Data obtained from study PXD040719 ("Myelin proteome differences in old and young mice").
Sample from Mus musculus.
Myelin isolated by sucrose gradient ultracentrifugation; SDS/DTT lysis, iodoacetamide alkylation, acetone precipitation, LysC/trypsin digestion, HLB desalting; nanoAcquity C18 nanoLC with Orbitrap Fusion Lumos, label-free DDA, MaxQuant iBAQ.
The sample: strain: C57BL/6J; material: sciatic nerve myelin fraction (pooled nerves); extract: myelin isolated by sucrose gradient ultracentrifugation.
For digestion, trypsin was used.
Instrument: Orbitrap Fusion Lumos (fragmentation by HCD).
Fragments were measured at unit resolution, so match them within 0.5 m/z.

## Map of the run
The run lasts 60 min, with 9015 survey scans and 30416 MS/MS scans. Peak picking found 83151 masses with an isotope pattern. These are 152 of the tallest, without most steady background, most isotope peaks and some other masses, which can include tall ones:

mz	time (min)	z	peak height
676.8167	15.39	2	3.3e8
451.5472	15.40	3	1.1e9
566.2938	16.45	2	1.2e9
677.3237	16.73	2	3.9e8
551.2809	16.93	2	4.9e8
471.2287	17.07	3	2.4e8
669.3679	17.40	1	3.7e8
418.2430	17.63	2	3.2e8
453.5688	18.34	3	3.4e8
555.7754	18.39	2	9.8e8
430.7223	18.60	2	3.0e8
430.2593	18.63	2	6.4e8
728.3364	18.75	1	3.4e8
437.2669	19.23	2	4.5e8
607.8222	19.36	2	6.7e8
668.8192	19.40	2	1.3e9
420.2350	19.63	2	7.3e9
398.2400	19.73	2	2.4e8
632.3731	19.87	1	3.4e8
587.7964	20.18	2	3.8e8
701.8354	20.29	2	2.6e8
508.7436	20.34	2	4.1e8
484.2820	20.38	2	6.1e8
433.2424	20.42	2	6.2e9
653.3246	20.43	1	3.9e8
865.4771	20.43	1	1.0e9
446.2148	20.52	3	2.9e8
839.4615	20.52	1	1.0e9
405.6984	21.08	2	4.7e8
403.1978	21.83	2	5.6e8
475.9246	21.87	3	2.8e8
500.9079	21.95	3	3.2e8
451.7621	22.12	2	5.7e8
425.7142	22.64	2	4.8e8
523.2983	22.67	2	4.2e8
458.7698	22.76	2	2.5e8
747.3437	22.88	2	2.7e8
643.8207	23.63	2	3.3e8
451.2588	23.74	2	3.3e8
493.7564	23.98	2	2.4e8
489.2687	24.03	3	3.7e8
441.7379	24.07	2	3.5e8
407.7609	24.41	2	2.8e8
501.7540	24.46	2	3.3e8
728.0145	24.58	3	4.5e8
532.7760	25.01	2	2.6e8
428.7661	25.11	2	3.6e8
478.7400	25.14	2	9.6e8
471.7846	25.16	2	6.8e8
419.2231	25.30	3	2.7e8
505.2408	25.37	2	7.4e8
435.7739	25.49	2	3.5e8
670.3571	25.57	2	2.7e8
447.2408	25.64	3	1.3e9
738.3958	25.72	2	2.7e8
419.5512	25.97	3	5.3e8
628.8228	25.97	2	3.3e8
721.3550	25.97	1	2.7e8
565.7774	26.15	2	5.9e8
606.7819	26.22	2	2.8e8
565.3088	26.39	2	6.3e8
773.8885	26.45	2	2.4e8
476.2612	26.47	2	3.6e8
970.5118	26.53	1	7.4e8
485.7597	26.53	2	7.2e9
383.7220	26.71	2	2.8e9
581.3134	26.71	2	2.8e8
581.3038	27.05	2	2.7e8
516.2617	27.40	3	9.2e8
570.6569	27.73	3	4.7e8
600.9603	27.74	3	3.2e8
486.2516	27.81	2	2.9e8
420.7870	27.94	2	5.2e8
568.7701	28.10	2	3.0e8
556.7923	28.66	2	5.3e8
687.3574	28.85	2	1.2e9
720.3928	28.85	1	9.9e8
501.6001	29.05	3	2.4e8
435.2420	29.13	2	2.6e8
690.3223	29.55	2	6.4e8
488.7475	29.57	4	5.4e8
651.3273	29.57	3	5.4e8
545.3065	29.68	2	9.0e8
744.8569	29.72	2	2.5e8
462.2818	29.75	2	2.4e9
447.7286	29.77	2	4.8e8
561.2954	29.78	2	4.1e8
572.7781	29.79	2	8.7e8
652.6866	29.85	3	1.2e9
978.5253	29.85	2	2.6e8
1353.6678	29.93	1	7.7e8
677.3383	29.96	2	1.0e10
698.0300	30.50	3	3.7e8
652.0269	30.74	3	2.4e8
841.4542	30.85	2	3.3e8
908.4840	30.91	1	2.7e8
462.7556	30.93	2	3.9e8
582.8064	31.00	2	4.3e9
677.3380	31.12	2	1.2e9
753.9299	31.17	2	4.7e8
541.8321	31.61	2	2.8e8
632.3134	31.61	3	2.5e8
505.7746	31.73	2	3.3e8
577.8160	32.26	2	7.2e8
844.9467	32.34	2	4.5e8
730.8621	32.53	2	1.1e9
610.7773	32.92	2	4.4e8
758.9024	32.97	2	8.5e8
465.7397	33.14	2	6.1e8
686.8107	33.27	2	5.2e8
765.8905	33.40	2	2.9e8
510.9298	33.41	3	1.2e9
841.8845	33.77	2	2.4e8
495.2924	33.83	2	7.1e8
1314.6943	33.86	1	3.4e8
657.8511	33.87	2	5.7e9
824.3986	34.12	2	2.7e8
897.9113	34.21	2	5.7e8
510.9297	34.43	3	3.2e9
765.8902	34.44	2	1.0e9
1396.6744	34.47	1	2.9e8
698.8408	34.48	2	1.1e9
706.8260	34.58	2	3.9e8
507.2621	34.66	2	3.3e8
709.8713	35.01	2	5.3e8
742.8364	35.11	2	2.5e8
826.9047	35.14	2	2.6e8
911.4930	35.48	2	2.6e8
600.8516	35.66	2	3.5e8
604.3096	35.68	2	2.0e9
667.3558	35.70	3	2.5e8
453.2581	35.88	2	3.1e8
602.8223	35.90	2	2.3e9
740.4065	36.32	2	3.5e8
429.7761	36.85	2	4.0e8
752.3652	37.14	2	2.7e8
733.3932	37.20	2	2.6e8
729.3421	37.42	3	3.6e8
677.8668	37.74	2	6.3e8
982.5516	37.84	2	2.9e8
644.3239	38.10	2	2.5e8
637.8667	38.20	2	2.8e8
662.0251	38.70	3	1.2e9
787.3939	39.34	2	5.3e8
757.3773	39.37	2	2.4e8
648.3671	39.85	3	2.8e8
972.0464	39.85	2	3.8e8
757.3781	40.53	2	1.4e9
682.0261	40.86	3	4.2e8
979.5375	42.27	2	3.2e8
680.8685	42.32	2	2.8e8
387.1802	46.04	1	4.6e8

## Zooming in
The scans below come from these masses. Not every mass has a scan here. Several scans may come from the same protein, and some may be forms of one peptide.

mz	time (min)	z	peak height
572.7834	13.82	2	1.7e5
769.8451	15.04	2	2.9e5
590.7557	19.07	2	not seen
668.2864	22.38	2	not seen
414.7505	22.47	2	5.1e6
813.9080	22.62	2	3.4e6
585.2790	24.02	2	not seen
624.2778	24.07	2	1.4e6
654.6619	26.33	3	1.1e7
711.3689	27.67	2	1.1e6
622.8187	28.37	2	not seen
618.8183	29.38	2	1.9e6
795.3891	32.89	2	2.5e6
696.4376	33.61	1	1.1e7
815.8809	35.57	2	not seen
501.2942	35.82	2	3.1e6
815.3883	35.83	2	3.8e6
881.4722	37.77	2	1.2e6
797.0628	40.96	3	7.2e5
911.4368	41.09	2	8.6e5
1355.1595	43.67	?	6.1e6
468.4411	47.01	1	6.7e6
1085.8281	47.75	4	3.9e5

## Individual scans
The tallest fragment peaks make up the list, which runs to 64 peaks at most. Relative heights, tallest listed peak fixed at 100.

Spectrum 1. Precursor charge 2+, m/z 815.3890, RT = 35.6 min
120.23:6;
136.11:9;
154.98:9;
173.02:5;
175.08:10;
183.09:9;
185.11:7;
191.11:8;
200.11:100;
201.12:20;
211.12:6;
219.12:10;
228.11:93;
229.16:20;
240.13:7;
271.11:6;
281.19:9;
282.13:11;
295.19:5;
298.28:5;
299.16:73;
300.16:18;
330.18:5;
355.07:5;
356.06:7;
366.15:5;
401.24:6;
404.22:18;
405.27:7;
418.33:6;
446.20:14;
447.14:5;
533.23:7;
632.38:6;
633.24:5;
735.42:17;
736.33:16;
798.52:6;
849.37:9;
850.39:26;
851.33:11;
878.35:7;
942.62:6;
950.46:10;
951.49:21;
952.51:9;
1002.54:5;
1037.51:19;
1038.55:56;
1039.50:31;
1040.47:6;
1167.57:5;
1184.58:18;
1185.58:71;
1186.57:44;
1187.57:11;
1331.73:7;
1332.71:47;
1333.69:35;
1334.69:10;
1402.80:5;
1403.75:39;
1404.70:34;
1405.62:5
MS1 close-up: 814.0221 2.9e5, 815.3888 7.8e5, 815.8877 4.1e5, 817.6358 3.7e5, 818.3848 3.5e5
Shortlist: {"NIAFFSTNCVEGTAR": 0.99}
Protein: Sodium/potassium-transporting ATPase subunit alpha-1 (Atp1a1, Q8VDN2)
Labelled peaks: a2 at 200.11, b2 at 228.11, b3 at 299.16, y10 at 1037.51, y4 at 404.22, y11 at 1184.58, y7 at 735.42, b4 at 446.20, b3-NH3 at 282.13, y1 at 175.08, y9 at 950.46, y8 at 849.37, b3-H2O at 281.19, y12 at 1331.73, y4 M+1 at 405.27, y5 at 533.23, b8-NH3 at 878.35, F immonium at 120.23, y6 at 632.38, a3 at 271.11, a4 at 418.33, b2-NH3 at 211.12, b4 M+1 at 447.14, y11-NH3 at 1167.57, y3-NH3 at 330.18

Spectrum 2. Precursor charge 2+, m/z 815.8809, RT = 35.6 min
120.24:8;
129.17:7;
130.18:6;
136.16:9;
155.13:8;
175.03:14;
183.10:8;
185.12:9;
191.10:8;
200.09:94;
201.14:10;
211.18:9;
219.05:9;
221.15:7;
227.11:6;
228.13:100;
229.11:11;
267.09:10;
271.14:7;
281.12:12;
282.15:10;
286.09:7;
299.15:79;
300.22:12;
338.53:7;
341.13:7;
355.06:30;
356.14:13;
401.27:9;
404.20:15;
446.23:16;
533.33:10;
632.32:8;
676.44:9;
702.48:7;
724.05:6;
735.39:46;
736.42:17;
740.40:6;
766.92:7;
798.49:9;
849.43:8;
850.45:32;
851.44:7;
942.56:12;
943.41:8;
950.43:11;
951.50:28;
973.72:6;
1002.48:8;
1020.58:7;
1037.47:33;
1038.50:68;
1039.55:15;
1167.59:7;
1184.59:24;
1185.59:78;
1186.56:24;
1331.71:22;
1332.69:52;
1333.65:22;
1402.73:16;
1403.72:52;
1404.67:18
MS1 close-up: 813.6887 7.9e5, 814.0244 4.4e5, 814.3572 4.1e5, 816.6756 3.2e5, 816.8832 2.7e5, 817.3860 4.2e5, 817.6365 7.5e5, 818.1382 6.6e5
Relative to scan 1, the neutral mass is about 0.98 Da heavier. Shared peaks include scan 1's b2, b3, b4, y1, y4, y5, y6 and y7.
Shortlist: {"NIAFFSTN[Deamidated]CVEGTAR": 0.98}
Protein: Sodium/potassium-transporting ATPase subunit alpha-1 (Atp1a1, Q8VDN2)
Labelled peaks: b2 at 228.13, a2 at 200.09, b3 at 299.15, y11 at 1185.59, y10 at 1038.50, y12 at 1332.69, y13 at 1403.72, y7 at 735.39, y8 at 850.45, y9 at 951.50, y11 M+1 at 1186.56, y12 M+1 at 1333.65, y13 M+1 at 1404.67, y7 M+1 at 736.42, b4 at 446.23, y10 M+1 at 1039.55, y4 at 404.20, y1 at 175.03, b3-H2O at 281.12, y5 at 533.33, b2-NH3 at 211.18, F immonium at 120.24, y6 at 632.32, y11-H2O at 1167.59, y10-H2O at 1020.58, y13++ at 702.48, y8 M+1 at 851.44, a3 at 271.14

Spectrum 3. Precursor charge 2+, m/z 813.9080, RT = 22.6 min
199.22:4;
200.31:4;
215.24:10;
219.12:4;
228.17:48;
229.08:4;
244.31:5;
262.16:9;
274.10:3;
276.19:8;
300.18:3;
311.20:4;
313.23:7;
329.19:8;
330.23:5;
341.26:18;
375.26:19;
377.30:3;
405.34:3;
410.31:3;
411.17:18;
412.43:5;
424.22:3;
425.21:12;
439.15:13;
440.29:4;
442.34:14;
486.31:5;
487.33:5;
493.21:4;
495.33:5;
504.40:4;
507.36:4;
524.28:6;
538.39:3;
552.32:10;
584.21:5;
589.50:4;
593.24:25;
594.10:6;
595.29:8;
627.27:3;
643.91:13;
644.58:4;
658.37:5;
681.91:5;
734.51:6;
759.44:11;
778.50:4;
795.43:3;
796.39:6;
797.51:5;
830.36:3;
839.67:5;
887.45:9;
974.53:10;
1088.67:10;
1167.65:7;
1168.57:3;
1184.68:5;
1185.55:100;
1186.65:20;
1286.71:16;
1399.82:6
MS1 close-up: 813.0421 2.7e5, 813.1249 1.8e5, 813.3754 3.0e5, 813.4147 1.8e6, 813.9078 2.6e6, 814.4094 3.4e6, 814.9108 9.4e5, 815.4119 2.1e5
Shortlist: {"LNITPNSGATGN[Deamidated]NAGPK": 0.65, "LNITPNSGATGNN[Deamidated]AGPK": 0.30}
The site of the modification is ambiguous.
Protein: Protein NDRG1 (Ndrg1, Q62433)
Labelled peaks (best match): y13 at 1185.55, b2 at 228.17, y13++ at 593.24, y13 M+1 at 1186.65, b3 at 341.26, y14 at 1286.71, b4 at 442.34, y14++ at 643.91, b4-NH3 at 425.21, y8 at 759.44, y11 at 974.53, y12 at 1088.67, y10 at 887.45, y13-H2O at 1167.65, a3 at 313.23, y15 at 1399.82, y7 at 658.37, y2 at 244.31, b8 at 797.51, y5 at 486.31

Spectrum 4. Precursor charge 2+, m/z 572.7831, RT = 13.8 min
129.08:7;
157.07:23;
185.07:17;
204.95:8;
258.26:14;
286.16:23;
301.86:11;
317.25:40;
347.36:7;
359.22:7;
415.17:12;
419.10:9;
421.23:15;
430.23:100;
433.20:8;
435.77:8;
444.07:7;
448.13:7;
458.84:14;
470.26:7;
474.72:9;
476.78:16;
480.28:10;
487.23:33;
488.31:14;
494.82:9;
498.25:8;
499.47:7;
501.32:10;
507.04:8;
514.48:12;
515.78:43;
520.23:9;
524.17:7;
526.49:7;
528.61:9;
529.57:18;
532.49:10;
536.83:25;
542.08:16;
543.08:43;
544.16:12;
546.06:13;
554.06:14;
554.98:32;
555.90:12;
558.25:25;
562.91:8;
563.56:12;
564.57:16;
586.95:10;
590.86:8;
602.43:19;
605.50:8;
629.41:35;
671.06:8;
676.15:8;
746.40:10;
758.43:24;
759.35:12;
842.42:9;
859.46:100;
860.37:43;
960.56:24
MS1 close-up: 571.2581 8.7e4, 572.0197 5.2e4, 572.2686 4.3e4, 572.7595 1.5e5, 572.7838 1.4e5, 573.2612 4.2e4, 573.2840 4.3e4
Shortlist: {"SPTTEAAPGTGR": 0.99}
Protein: CKLF-like MARVEL transmembrane domain-containing protein 6 (Cmtm6, Q9CZ69)
Labelled peaks: y9 at 859.46, y9++ at 430.23, y9 M+1 at 860.37, y7 at 629.41, y5 at 487.23, y6 at 558.25, y8 at 758.43, y10 at 960.56, b3 at 286.16, a2 or y1-H2O at 157.07, y11++ at 529.57, b2 at 185.07, a3 at 258.26, y8 M+1 at 759.35, y9-NH3 at 842.42, b5-H2O at 498.25, y5-NH3 at 470.26, a4 at 359.22

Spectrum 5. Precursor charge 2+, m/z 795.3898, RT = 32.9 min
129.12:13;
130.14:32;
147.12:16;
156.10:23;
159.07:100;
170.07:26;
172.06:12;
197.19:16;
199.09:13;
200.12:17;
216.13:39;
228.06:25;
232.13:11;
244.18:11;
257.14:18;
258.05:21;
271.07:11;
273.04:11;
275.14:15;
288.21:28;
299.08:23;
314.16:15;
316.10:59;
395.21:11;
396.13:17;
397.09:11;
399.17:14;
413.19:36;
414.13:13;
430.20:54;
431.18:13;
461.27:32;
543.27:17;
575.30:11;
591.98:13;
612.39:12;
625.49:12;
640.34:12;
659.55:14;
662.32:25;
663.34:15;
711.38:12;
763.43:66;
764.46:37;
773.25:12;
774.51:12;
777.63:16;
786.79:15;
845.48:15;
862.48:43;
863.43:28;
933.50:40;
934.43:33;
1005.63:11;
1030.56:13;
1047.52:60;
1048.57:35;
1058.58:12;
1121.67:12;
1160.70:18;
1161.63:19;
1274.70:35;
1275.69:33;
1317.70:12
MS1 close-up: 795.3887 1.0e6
Shortlist: {"WENLNAVTSNWQK": 0.99}
Protein: Utrophin (Utrn, E9Q6R7)
Labelled peaks: y6 at 763.43, y9 at 1047.52, b2 at 316.10, b3 at 430.20, y7 at 862.48, y8 at 933.50, y6 M+1 at 764.46, b3-NH3 at 413.19, y11 at 1274.70, y9 M+1 at 1048.57, y11 M+1 at 1275.69, y1-NH3 at 130.14, y3 at 461.27, a2 at 288.21, y7 M+1 at 863.43, y5 at 662.32, y2-H2O at 257.14, y10 at 1160.70, b4 at 543.27, y1 at 147.12, y2 at 275.14, y7-NH3 at 845.48, b3-NH3 M+1 at 414.13, y9-NH3 at 1030.56, b3 M+1 at 431.18, y1-H2O at 129.12, b6-NH3 at 711.38, b5-NH3 at 640.34, y4 at 575.30

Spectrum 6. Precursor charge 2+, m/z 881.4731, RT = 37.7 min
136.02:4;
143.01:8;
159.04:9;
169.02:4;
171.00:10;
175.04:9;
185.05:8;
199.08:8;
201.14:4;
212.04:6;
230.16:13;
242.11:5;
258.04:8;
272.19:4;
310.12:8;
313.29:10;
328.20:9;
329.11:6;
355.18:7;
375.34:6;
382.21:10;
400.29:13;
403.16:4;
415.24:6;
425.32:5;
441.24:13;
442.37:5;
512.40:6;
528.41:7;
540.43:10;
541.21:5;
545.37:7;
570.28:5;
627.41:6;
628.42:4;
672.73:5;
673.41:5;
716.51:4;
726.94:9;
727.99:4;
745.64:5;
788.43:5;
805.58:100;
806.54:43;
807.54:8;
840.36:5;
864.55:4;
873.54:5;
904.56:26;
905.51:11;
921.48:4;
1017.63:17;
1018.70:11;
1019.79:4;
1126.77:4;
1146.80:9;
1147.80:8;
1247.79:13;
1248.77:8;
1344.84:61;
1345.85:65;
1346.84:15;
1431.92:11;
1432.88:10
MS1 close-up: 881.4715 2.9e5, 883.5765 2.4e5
Shortlist: {"AASTSPTELVPYGLSLR": 0.99}
Protein: Integrin beta-4 (Itgb4, A2A863)
Labelled peaks: y7 at 805.58, y12 M+1 at 1345.85, y12 at 1344.84, y7 M+1 at 806.54, y8 at 904.56, y9 at 1017.63, y11 at 1247.79, b5-H2O at 400.29, b3 at 230.16, y8 M+1 at 905.51, y9 M+1 at 1018.70, y13 at 1431.92, b4-H2O at 313.29, y13 M+1 at 1432.88, y1 at 175.04, y10 at 1146.80, y11 M+1 at 1248.77, y10 M+1 at 1147.80, y5-NH3 at 528.41, y5 at 545.37, y3 at 375.34, b3-H2O at 212.04, y7-NH3 at 788.43, Y immonium at 136.02, y13++ at 716.51

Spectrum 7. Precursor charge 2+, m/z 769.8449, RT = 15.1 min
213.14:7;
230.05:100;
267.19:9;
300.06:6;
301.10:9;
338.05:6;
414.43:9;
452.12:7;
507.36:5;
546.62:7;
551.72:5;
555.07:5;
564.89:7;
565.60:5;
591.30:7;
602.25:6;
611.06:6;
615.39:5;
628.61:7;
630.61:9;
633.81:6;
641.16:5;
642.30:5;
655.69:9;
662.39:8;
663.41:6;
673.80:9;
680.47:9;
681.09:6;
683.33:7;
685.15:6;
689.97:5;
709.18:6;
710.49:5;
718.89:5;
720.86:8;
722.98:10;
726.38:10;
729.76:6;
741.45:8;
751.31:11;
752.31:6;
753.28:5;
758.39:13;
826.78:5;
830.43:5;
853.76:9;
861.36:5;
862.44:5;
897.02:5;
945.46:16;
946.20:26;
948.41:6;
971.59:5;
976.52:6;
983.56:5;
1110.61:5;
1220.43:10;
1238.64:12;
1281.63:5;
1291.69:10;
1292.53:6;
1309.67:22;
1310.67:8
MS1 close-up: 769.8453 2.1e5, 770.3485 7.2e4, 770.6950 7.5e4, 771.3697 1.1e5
Shortlist: {"EHANIDAQSGSQAPN": 0.99}
Protein: NAD-dependent protein deacetylase sirtuin-2 (Sirt2, Q8VDQ8)
Labelled peaks: y2 at 230.05, b13 at 1309.67, b12 at 1238.64, b7 at 751.31, b12-H2O at 1220.43, b13-H2O at 1291.69, y3 at 301.10, b6 at 680.47, b2 at 267.19, b6-H2O at 662.39, b13 M+1 at 1310.67, b4 at 452.12, y2-NH3 at 213.14, b7 M+1 at 752.31, b9-H2O at 948.41, b3 at 338.05, b8-H2O at 861.36, a13 at 1281.63, b11 at 1110.61

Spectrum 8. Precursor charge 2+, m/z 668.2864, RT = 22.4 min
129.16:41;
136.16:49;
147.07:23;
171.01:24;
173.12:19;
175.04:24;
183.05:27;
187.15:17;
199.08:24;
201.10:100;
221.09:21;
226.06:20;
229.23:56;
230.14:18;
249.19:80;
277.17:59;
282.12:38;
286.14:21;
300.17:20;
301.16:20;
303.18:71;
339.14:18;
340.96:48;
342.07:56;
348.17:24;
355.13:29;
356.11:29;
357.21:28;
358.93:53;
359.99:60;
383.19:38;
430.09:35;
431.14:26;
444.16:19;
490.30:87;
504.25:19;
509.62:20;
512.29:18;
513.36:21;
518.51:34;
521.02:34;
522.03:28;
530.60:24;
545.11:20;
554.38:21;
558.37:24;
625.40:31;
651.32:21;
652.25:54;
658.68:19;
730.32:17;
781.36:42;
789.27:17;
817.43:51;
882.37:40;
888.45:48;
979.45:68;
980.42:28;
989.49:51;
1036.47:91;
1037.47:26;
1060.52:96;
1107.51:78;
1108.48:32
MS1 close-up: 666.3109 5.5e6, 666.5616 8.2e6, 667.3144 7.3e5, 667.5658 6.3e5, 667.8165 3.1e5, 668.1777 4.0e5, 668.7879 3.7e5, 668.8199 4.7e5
Shortlist: {"EVAGPTEMCDQR": 0.99}
Protein: Utrophin (Utrn, E9Q6R7)
Labelled peaks: a2 at 201.10, y9 at 1036.47, y8++ at 490.30, y10 at 1107.51, y2 at 303.18, y8 at 979.45, b2 at 229.23, y5 at 652.25, y6 at 781.36, y7 at 882.37, b3-H2O at 282.12, y10 M+1 at 1108.48, b4 at 357.21, y8 M+1 at 980.42, y9 M+1 at 1037.47, y1 at 175.04, y10++ at 554.38, y2-NH3 at 286.14, b3 at 300.17, y4-NH3 at 504.25, b4-H2O at 339.14

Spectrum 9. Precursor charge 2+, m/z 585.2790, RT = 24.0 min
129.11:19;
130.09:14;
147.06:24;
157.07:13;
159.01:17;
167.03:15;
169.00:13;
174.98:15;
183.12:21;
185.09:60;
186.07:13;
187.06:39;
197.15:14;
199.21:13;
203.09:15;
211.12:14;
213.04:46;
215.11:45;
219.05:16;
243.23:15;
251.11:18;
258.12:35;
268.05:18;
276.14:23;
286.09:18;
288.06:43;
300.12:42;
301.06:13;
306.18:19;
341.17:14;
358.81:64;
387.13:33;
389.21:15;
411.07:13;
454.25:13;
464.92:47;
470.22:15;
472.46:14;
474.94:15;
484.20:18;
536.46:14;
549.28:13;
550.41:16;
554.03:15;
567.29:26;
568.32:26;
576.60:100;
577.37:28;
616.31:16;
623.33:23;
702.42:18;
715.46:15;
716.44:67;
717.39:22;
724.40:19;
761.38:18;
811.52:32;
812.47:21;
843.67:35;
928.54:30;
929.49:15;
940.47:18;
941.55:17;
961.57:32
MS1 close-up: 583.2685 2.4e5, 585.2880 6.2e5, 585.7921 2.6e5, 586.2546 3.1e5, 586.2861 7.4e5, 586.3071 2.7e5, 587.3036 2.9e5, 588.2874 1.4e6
Shortlist: {"PSTPAMTPSPSP": 0.99}
Protein: Copine-6 (Cpne6, Q9Z140)
Labelled peaks: parent-H2O++ at 576.60, y7 at 716.44, b2 at 185.09, y3 at 300.12, a3 at 258.12, y4 at 387.13, b6-H2O or y6-H2O at 567.29, y7 M+1 at 717.39, y5 at 484.20, b3 at 286.09, b3-H2O at 268.05, b2-H2O at 167.03, y2 at 203.09, b5 at 454.25, a2 at 157.07

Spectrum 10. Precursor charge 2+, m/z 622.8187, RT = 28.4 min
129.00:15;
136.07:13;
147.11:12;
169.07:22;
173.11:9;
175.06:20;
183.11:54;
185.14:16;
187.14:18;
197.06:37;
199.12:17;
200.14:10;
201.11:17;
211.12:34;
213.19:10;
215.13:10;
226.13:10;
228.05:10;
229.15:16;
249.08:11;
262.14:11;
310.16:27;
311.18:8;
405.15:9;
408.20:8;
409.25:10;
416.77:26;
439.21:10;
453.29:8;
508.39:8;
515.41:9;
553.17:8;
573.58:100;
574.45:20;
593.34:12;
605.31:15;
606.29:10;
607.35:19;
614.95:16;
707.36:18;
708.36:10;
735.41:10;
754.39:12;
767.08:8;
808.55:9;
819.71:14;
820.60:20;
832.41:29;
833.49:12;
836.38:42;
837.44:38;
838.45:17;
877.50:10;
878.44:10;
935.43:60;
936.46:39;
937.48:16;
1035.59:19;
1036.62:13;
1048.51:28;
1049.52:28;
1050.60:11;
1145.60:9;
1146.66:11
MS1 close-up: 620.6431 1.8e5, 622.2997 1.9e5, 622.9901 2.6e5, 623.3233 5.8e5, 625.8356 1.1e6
Shortlist: {"VPIVENSLCDR": 0.99}
Protein: Tryptase beta-2 (Tpsb2, P21845)
Labelled peaks: y10++ at 573.58, y8 at 935.43, y7 at 836.38, y8 M+1 at 936.46, b2 at 197.06, y9 at 1048.51, b3 at 310.16, a2 at 169.07, y1 at 175.06, y6 at 707.36, y5 at 593.34, b4 at 409.25, y6 M+1 at 708.36, y10 at 1145.60

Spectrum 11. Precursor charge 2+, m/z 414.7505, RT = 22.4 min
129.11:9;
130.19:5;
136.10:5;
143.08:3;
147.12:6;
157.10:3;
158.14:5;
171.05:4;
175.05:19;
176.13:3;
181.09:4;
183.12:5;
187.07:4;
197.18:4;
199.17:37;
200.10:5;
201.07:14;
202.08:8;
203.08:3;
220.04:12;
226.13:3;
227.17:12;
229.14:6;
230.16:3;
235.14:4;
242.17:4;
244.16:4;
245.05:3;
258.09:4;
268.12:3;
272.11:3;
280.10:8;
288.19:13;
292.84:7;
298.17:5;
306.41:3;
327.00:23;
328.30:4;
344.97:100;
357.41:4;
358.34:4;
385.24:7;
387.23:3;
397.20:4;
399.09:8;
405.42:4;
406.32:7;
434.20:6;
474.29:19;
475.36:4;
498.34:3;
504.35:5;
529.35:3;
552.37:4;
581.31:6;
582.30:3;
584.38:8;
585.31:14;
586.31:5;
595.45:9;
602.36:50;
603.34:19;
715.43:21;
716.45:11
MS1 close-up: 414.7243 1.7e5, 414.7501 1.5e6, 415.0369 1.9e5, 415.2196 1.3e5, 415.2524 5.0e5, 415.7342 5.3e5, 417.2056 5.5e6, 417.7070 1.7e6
Shortlist: {"LIQEGLR": 0.50, "LLQEGLR": 0.50}
Mass alone cannot separate the I and L versions.
Protein: N(6)-adenine-specific methyltransferase METTL4 (Mettl4, Q3U034) (or a close relative)
Labelled peaks (best match): y5 at 602.36, a2 at 199.17, y6 at 715.43, y4 at 474.29, y1 at 175.05, y5 M+1 at 603.34, y5-NH3 at 585.31, y2 at 288.19, b2 at 227.17, y6 M+1 at 716.45, y5-H2O at 584.38, y5-NH3 M+1 at 586.31, y4 M+1 at 475.36, y1-H2O at 157.10

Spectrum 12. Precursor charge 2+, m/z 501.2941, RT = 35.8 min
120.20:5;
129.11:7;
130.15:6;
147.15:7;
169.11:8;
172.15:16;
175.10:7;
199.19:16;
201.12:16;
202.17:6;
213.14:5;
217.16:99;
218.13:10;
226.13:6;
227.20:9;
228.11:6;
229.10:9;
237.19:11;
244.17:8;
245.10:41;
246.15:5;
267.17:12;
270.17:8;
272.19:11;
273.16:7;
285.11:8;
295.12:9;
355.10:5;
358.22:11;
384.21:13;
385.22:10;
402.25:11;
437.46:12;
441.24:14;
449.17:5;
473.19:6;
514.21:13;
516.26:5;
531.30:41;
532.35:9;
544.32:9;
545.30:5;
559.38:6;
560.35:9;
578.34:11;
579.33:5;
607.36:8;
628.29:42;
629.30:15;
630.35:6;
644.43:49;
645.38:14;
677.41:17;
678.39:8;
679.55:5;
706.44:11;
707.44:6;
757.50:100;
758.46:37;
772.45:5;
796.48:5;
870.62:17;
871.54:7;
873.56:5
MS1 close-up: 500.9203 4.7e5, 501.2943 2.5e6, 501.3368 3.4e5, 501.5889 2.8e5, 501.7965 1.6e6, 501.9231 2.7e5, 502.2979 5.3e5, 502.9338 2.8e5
Shortlist: {"MLLIENLR": 0.95}
Protein: Integrin beta-4 (Itgb4, A2A863)
Labelled peaks: y6 at 757.50, a2 at 217.16, y5 at 644.43, b2 at 245.10, y4 at 531.30, y6 M+1 at 758.46, y7 at 870.62, y5 M+1 at 645.38, y3-H2O at 384.21, b3 at 358.22, y3 at 402.25, y4 M+1 at 532.35, b2-H2O at 227.20, y2-H2O at 270.17, y1 at 175.10, y7 M+1 at 871.54

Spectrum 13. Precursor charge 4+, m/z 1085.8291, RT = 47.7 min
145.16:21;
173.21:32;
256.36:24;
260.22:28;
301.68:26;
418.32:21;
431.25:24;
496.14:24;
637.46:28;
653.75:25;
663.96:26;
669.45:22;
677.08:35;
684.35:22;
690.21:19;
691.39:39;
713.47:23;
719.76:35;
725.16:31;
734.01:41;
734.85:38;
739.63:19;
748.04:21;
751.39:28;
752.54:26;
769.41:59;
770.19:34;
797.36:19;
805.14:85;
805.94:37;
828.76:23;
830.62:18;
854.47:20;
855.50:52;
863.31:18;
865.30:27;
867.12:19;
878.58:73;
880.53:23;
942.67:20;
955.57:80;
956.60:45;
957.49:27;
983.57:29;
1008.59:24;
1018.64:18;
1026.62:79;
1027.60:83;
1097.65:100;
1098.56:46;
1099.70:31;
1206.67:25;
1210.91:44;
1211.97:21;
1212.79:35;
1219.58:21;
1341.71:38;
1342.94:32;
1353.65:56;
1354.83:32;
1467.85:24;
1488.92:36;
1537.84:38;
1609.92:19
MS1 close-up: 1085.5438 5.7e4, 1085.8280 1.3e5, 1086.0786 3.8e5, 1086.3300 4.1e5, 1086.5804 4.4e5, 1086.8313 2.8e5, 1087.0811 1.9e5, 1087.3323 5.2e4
Shortlist: {"TAEFQMTFHLFIAAFVGAAATLVSLLTFMIAATYNFAVLK": 0.99}
Protein: Myelin proteolipid protein (Plp1, P60202)
Labelled peaks: y10 at 1097.65, b14++ at 805.14, b19++ at 1027.60, y8 at 955.57, y9 at 1026.62, b15++ at 878.58, b13++ at 769.41, b11 at 1353.65, y10 M+1 at 1098.56, y8 M+1 at 956.60, y11 at 1210.91, b12++ at 734.01, y6 at 691.39, b13 at 1537.84, y12 at 1341.71, y13 at 1488.92, b2 at 173.21, b11 M+1 at 1354.83, y2 at 260.22, b10 at 1206.67, b4-H2O at 431.25, y9-H2O at 1008.59, y11 M+1 at 1211.97, b23++ at 1219.58, a2 at 145.16, y7 at 854.47, b6-H2O at 690.21

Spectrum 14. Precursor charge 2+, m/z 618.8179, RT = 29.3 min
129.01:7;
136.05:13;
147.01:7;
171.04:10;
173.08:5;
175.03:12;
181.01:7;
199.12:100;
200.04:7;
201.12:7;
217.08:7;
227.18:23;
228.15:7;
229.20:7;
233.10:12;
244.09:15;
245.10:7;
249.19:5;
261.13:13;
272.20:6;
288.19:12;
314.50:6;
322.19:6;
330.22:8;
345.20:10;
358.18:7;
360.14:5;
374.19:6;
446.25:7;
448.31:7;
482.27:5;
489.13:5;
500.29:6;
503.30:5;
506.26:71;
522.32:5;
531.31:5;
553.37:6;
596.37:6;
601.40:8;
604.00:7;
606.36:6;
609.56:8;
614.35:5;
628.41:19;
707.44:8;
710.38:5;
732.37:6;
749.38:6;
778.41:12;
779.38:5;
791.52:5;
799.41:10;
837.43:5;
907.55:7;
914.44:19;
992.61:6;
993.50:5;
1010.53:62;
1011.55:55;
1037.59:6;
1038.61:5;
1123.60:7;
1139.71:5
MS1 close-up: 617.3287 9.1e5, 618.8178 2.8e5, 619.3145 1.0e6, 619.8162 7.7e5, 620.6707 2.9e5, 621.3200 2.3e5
Shortlist: {"LICEATNFTPK": 0.99}
Protein: Immunoglobulin heavy constant mu (Ighm, P01872)
Labelled peaks: a2 at 199.12, y9 at 1010.53, b2 at 227.18, y2 at 244.09, y7 at 778.41, y3 at 345.20, b3 at 330.22, y6 at 707.44, y1-H2O at 129.01, y1 at 147.01, y10 at 1123.60, y8 at 907.55, y5 at 606.36, y7 M+1 at 779.38

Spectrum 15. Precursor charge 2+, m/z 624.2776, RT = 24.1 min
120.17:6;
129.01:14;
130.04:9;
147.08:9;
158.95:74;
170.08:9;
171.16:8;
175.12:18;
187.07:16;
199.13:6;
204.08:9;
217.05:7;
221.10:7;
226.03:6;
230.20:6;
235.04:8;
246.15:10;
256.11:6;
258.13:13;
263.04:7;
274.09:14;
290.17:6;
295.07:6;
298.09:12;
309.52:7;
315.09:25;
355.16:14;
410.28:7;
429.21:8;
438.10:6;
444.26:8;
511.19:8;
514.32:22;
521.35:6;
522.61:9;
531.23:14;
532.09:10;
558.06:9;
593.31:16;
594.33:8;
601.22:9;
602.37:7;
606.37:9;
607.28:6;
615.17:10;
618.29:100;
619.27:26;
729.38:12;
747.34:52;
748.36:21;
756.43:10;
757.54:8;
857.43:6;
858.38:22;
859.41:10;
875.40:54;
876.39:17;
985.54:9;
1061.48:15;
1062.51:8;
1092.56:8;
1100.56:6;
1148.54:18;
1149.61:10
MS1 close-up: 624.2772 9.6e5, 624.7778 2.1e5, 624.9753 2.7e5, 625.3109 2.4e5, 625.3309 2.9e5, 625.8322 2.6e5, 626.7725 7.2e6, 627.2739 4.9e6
Shortlist: {"VSWQEPQCDR": 0.99}
Protein: Integrin beta-4 (Itgb4, A2A863)
Labelled peaks: y5 at 618.29, y7 at 875.40, y6 at 747.34, y5 M+1 at 619.27, y7-NH3 at 858.38, y6 M+1 at 748.36, y1 at 175.12, y9 at 1148.54, y7 M+1 at 876.39, b2 at 187.07, y8 at 1061.48, b3-H2O at 355.16, y8++ at 531.23, y9 M+1 at 1149.61, y7-NH3 M+1 at 859.41, parent-H2O++ at 615.17, y5-NH3 at 601.22, y8 M+1 at 1062.51, y7-H2O at 857.43, y4 at 521.35, y2 at 290.17

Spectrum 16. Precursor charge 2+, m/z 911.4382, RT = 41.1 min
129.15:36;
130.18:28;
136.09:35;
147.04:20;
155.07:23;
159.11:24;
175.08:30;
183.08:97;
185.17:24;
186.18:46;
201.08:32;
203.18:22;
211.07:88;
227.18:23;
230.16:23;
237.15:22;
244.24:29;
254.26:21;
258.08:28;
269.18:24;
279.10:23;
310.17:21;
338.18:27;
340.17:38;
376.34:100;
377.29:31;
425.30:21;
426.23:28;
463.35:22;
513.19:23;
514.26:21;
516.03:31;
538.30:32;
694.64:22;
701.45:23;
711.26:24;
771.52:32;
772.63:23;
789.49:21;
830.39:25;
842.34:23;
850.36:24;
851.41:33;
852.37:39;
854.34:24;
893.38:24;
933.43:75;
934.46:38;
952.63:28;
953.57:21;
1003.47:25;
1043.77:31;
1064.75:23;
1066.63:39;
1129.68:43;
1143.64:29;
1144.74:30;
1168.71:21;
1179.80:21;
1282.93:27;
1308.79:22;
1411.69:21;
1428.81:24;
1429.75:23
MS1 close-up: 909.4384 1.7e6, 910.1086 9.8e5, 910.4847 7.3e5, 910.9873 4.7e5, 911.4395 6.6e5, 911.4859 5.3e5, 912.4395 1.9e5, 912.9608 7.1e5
Shortlist: {"VHTSLYECPIESSPLF": 0.99}
Protein: Laminin subunit alpha-4 (Lama4, P97927)
Labelled peaks: y3 at 376.34, b8 at 933.43, b8 M+1 at 934.46, Y immonium at 136.09, b5 at 538.30, y3 M+1 at 377.29, b9++ at 516.03, b10 at 1143.64, b3 at 338.18, b7 at 830.39, b13-H2O at 1428.81, b6 at 701.45, y2 at 279.10, b13-H2O M+1 at 1429.75, y4 at 463.35, b2 at 237.15, a3 at 310.17, b4 at 425.30

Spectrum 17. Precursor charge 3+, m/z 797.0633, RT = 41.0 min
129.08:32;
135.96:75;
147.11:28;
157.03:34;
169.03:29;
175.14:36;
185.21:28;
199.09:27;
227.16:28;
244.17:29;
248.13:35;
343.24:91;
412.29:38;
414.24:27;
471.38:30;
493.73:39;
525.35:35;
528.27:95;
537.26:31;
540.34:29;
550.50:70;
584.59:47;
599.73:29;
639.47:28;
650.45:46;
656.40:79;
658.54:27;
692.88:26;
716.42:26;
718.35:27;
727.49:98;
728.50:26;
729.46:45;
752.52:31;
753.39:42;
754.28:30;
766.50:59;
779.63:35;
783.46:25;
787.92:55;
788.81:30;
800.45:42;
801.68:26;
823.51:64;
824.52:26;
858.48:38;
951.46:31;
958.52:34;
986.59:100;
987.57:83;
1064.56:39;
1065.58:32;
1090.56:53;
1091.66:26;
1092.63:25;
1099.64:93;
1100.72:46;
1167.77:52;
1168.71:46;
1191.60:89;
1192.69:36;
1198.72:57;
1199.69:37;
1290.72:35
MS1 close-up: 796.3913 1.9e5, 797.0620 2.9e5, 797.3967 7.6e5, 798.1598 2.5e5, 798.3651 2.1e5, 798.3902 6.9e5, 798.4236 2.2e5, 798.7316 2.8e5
Shortlist: {"RPNGDILGYLVTCEMAQGGAPAR": 0.99}
Protein: Integrin beta-4 (Itgb4, A2A863)
Labelled peaks: b9 at 986.59, y8 at 727.49, y6 at 528.27, b10 at 1099.64, y3 at 343.24, y12 at 1191.60, y10 at 987.57, y7 at 656.40, b10++ at 550.50, b8 at 823.51, b7 or b14++ at 766.50, b11 at 1198.72, y11 at 1090.56, b12++ at 650.45, b10 M+1 at 1100.72, b8++ at 412.29, y9 at 858.48, b11 M+1 at 1199.69, y1 at 175.14, y12 M+1 at 1192.69, y13 at 1290.72, a1 at 129.08, y5 at 471.38, b11++ at 599.73, b5 at 540.34, y7-NH3 at 639.47, y4 at 414.24, b13-H2O++ at 692.88, y11 M+1 at 1091.66, y8 M+1 at 728.50, b8 M+1 at 824.52

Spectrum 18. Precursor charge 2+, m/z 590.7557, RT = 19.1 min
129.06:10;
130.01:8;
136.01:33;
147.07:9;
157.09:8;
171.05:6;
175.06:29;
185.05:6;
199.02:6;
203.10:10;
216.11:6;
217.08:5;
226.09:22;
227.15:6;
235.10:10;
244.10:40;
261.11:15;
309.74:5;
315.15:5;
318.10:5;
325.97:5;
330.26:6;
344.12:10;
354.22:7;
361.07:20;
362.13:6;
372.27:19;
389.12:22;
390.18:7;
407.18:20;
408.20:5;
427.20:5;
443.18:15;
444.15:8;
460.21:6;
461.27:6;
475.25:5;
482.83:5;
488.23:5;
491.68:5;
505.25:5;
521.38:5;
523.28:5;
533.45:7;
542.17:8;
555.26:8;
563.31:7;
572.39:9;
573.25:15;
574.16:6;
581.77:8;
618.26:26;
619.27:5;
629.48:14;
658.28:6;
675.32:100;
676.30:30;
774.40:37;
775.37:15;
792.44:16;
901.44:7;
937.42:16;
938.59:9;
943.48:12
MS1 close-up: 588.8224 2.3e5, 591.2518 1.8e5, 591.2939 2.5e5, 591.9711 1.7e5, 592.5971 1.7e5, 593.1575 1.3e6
Shortlist: {"ENYVGPNCER": 0.99}
Protein: Laminin subunit alpha-4 (Lama4, P97927)
Labelled peaks: y6 at 675.32, b2 at 244.10, y7 at 774.40, Y immonium at 136.01, y6 M+1 at 676.30, y1 at 175.06, y5 at 618.26, b2-H2O at 226.09, b3-H2O or y3-H2O at 389.12, y3 or b3 at 407.18, y8 at 937.42, y7 M+1 at 775.37, y8 M+1 at 938.59, y1-H2O at 157.09, parent-H2O++ at 581.77, b5 at 563.31, a2 at 216.11, y6-NH3 at 658.28, y5 M+1 at 619.27, y5++ at 309.74, b4-H2O at 488.23

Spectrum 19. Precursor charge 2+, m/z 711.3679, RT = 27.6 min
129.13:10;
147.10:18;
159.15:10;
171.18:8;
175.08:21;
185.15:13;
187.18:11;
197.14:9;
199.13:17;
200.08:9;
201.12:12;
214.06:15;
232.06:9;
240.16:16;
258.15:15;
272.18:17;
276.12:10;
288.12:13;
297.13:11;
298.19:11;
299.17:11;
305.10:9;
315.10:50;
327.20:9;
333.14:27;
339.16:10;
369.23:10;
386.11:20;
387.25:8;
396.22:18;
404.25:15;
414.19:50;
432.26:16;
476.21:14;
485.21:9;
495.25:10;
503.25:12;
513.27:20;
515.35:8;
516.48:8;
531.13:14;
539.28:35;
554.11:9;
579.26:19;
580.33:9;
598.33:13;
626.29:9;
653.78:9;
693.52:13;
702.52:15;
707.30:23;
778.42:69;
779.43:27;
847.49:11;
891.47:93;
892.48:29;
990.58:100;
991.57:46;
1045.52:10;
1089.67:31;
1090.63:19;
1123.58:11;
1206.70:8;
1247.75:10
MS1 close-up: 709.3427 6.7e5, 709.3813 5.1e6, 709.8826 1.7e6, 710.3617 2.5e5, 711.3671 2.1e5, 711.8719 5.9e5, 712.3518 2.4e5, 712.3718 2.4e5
Shortlist: {"SSGTVVLAQCTVEK": 0.99}
Protein: Copine-6 (Cpne6, Q9Z140)
Labelled peaks: y9 at 990.58, y8 at 891.47, y7 at 778.42, b4-H2O at 315.10, b5-H2O at 414.19, y9 M+1 at 991.57, y10 at 1089.67, y8 M+1 at 892.48, y7 M+1 at 779.43, b4 at 333.14, y6 at 707.30, b2 at 175.08, b6-H2O at 513.27, y5 at 579.26, y10 M+1 at 1090.63, y1 or a2 at 147.10, b5 at 432.26, a5 at 404.25, parent-H2O++ at 702.52, y2-H2O at 258.15, b3-H2O at 214.06, y4 at 476.21, a6 at 503.25, y1-H2O at 129.13, y2 at 276.12, y12 at 1247.75, y5 M+1 at 580.33, a4 at 305.10, b7-H2O at 626.29, b3 at 232.06

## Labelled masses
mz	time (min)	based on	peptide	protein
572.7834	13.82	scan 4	SPTTEAAPGTGR	Cmtm6
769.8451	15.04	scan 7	EHANIDAQSGSQAPN	Sirt2
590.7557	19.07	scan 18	ENYVGPNCER	Lama4
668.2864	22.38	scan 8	EVAGPTEMCDQR	Utrn
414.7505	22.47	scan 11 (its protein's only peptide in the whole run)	LIQEGLR (I or L uncertain)	Mettl4 (or a close relative) (rests on one peptide)
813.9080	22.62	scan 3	LNITPNSGATGN[Deamidated]NAGPK (site uncertain)	Ndrg1
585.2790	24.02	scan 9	PSTPAMTPSPSP	Cpne6
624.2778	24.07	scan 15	VSWQEPQCDR	Itgb4
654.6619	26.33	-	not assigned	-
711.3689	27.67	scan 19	SSGTVVLAQCTVEK	Cpne6
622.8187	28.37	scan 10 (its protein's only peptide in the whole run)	VPIVENSLCDR	Tpsb2 (rests on one peptide)
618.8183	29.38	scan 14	LICEATNFTPK	Ighm
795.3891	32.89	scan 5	WENLNAVTSNWQK	Utrn
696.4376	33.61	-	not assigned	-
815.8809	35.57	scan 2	NIAFFSTN[Deamidated]CVEGTAR	Atp1a1
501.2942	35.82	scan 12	MLLIENLR	Itgb4
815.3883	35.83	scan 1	NIAFFSTNCVEGTAR	Atp1a1
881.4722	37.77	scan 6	AASTSPTELVPYGLSLR	Itgb4
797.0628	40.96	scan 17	RPNGDILGYLVTCEMAQGGAPAR	Itgb4
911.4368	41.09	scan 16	VHTSLYECPIESSPLF	Lama4
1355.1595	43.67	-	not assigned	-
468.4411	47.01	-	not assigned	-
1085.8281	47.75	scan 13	TAEFQMTFHLFIAAFVGAAATLVSLLTFMIAATYNFAVLK	Plp1

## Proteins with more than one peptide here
- Scans 5 and 8: 2 peptides of Utrophin (Utrn, E9Q6R7). These scans cover residues 2670-2682 and 2976-2987 of its 3430 residues.
- Scans 6, 12, 15 and 17: 4 peptides of Integrin beta-4 (Itgb4, A2A863). These scans cover residues 809-825, 1284-1291, 1542-1551 and 1662-1684 of its 1818 residues.
- Scans 9 and 19: 2 peptides of Copine-6 (Cpne6, Q9Z140). These scans cover residues 278-291 and 546-557 of its 557 residues.
- Scans 16 and 18: 2 peptides of Laminin subunit alpha-4 (Lama4, P97927). These scans cover residues 159-168 and 1390-1405 of its 1816 residues.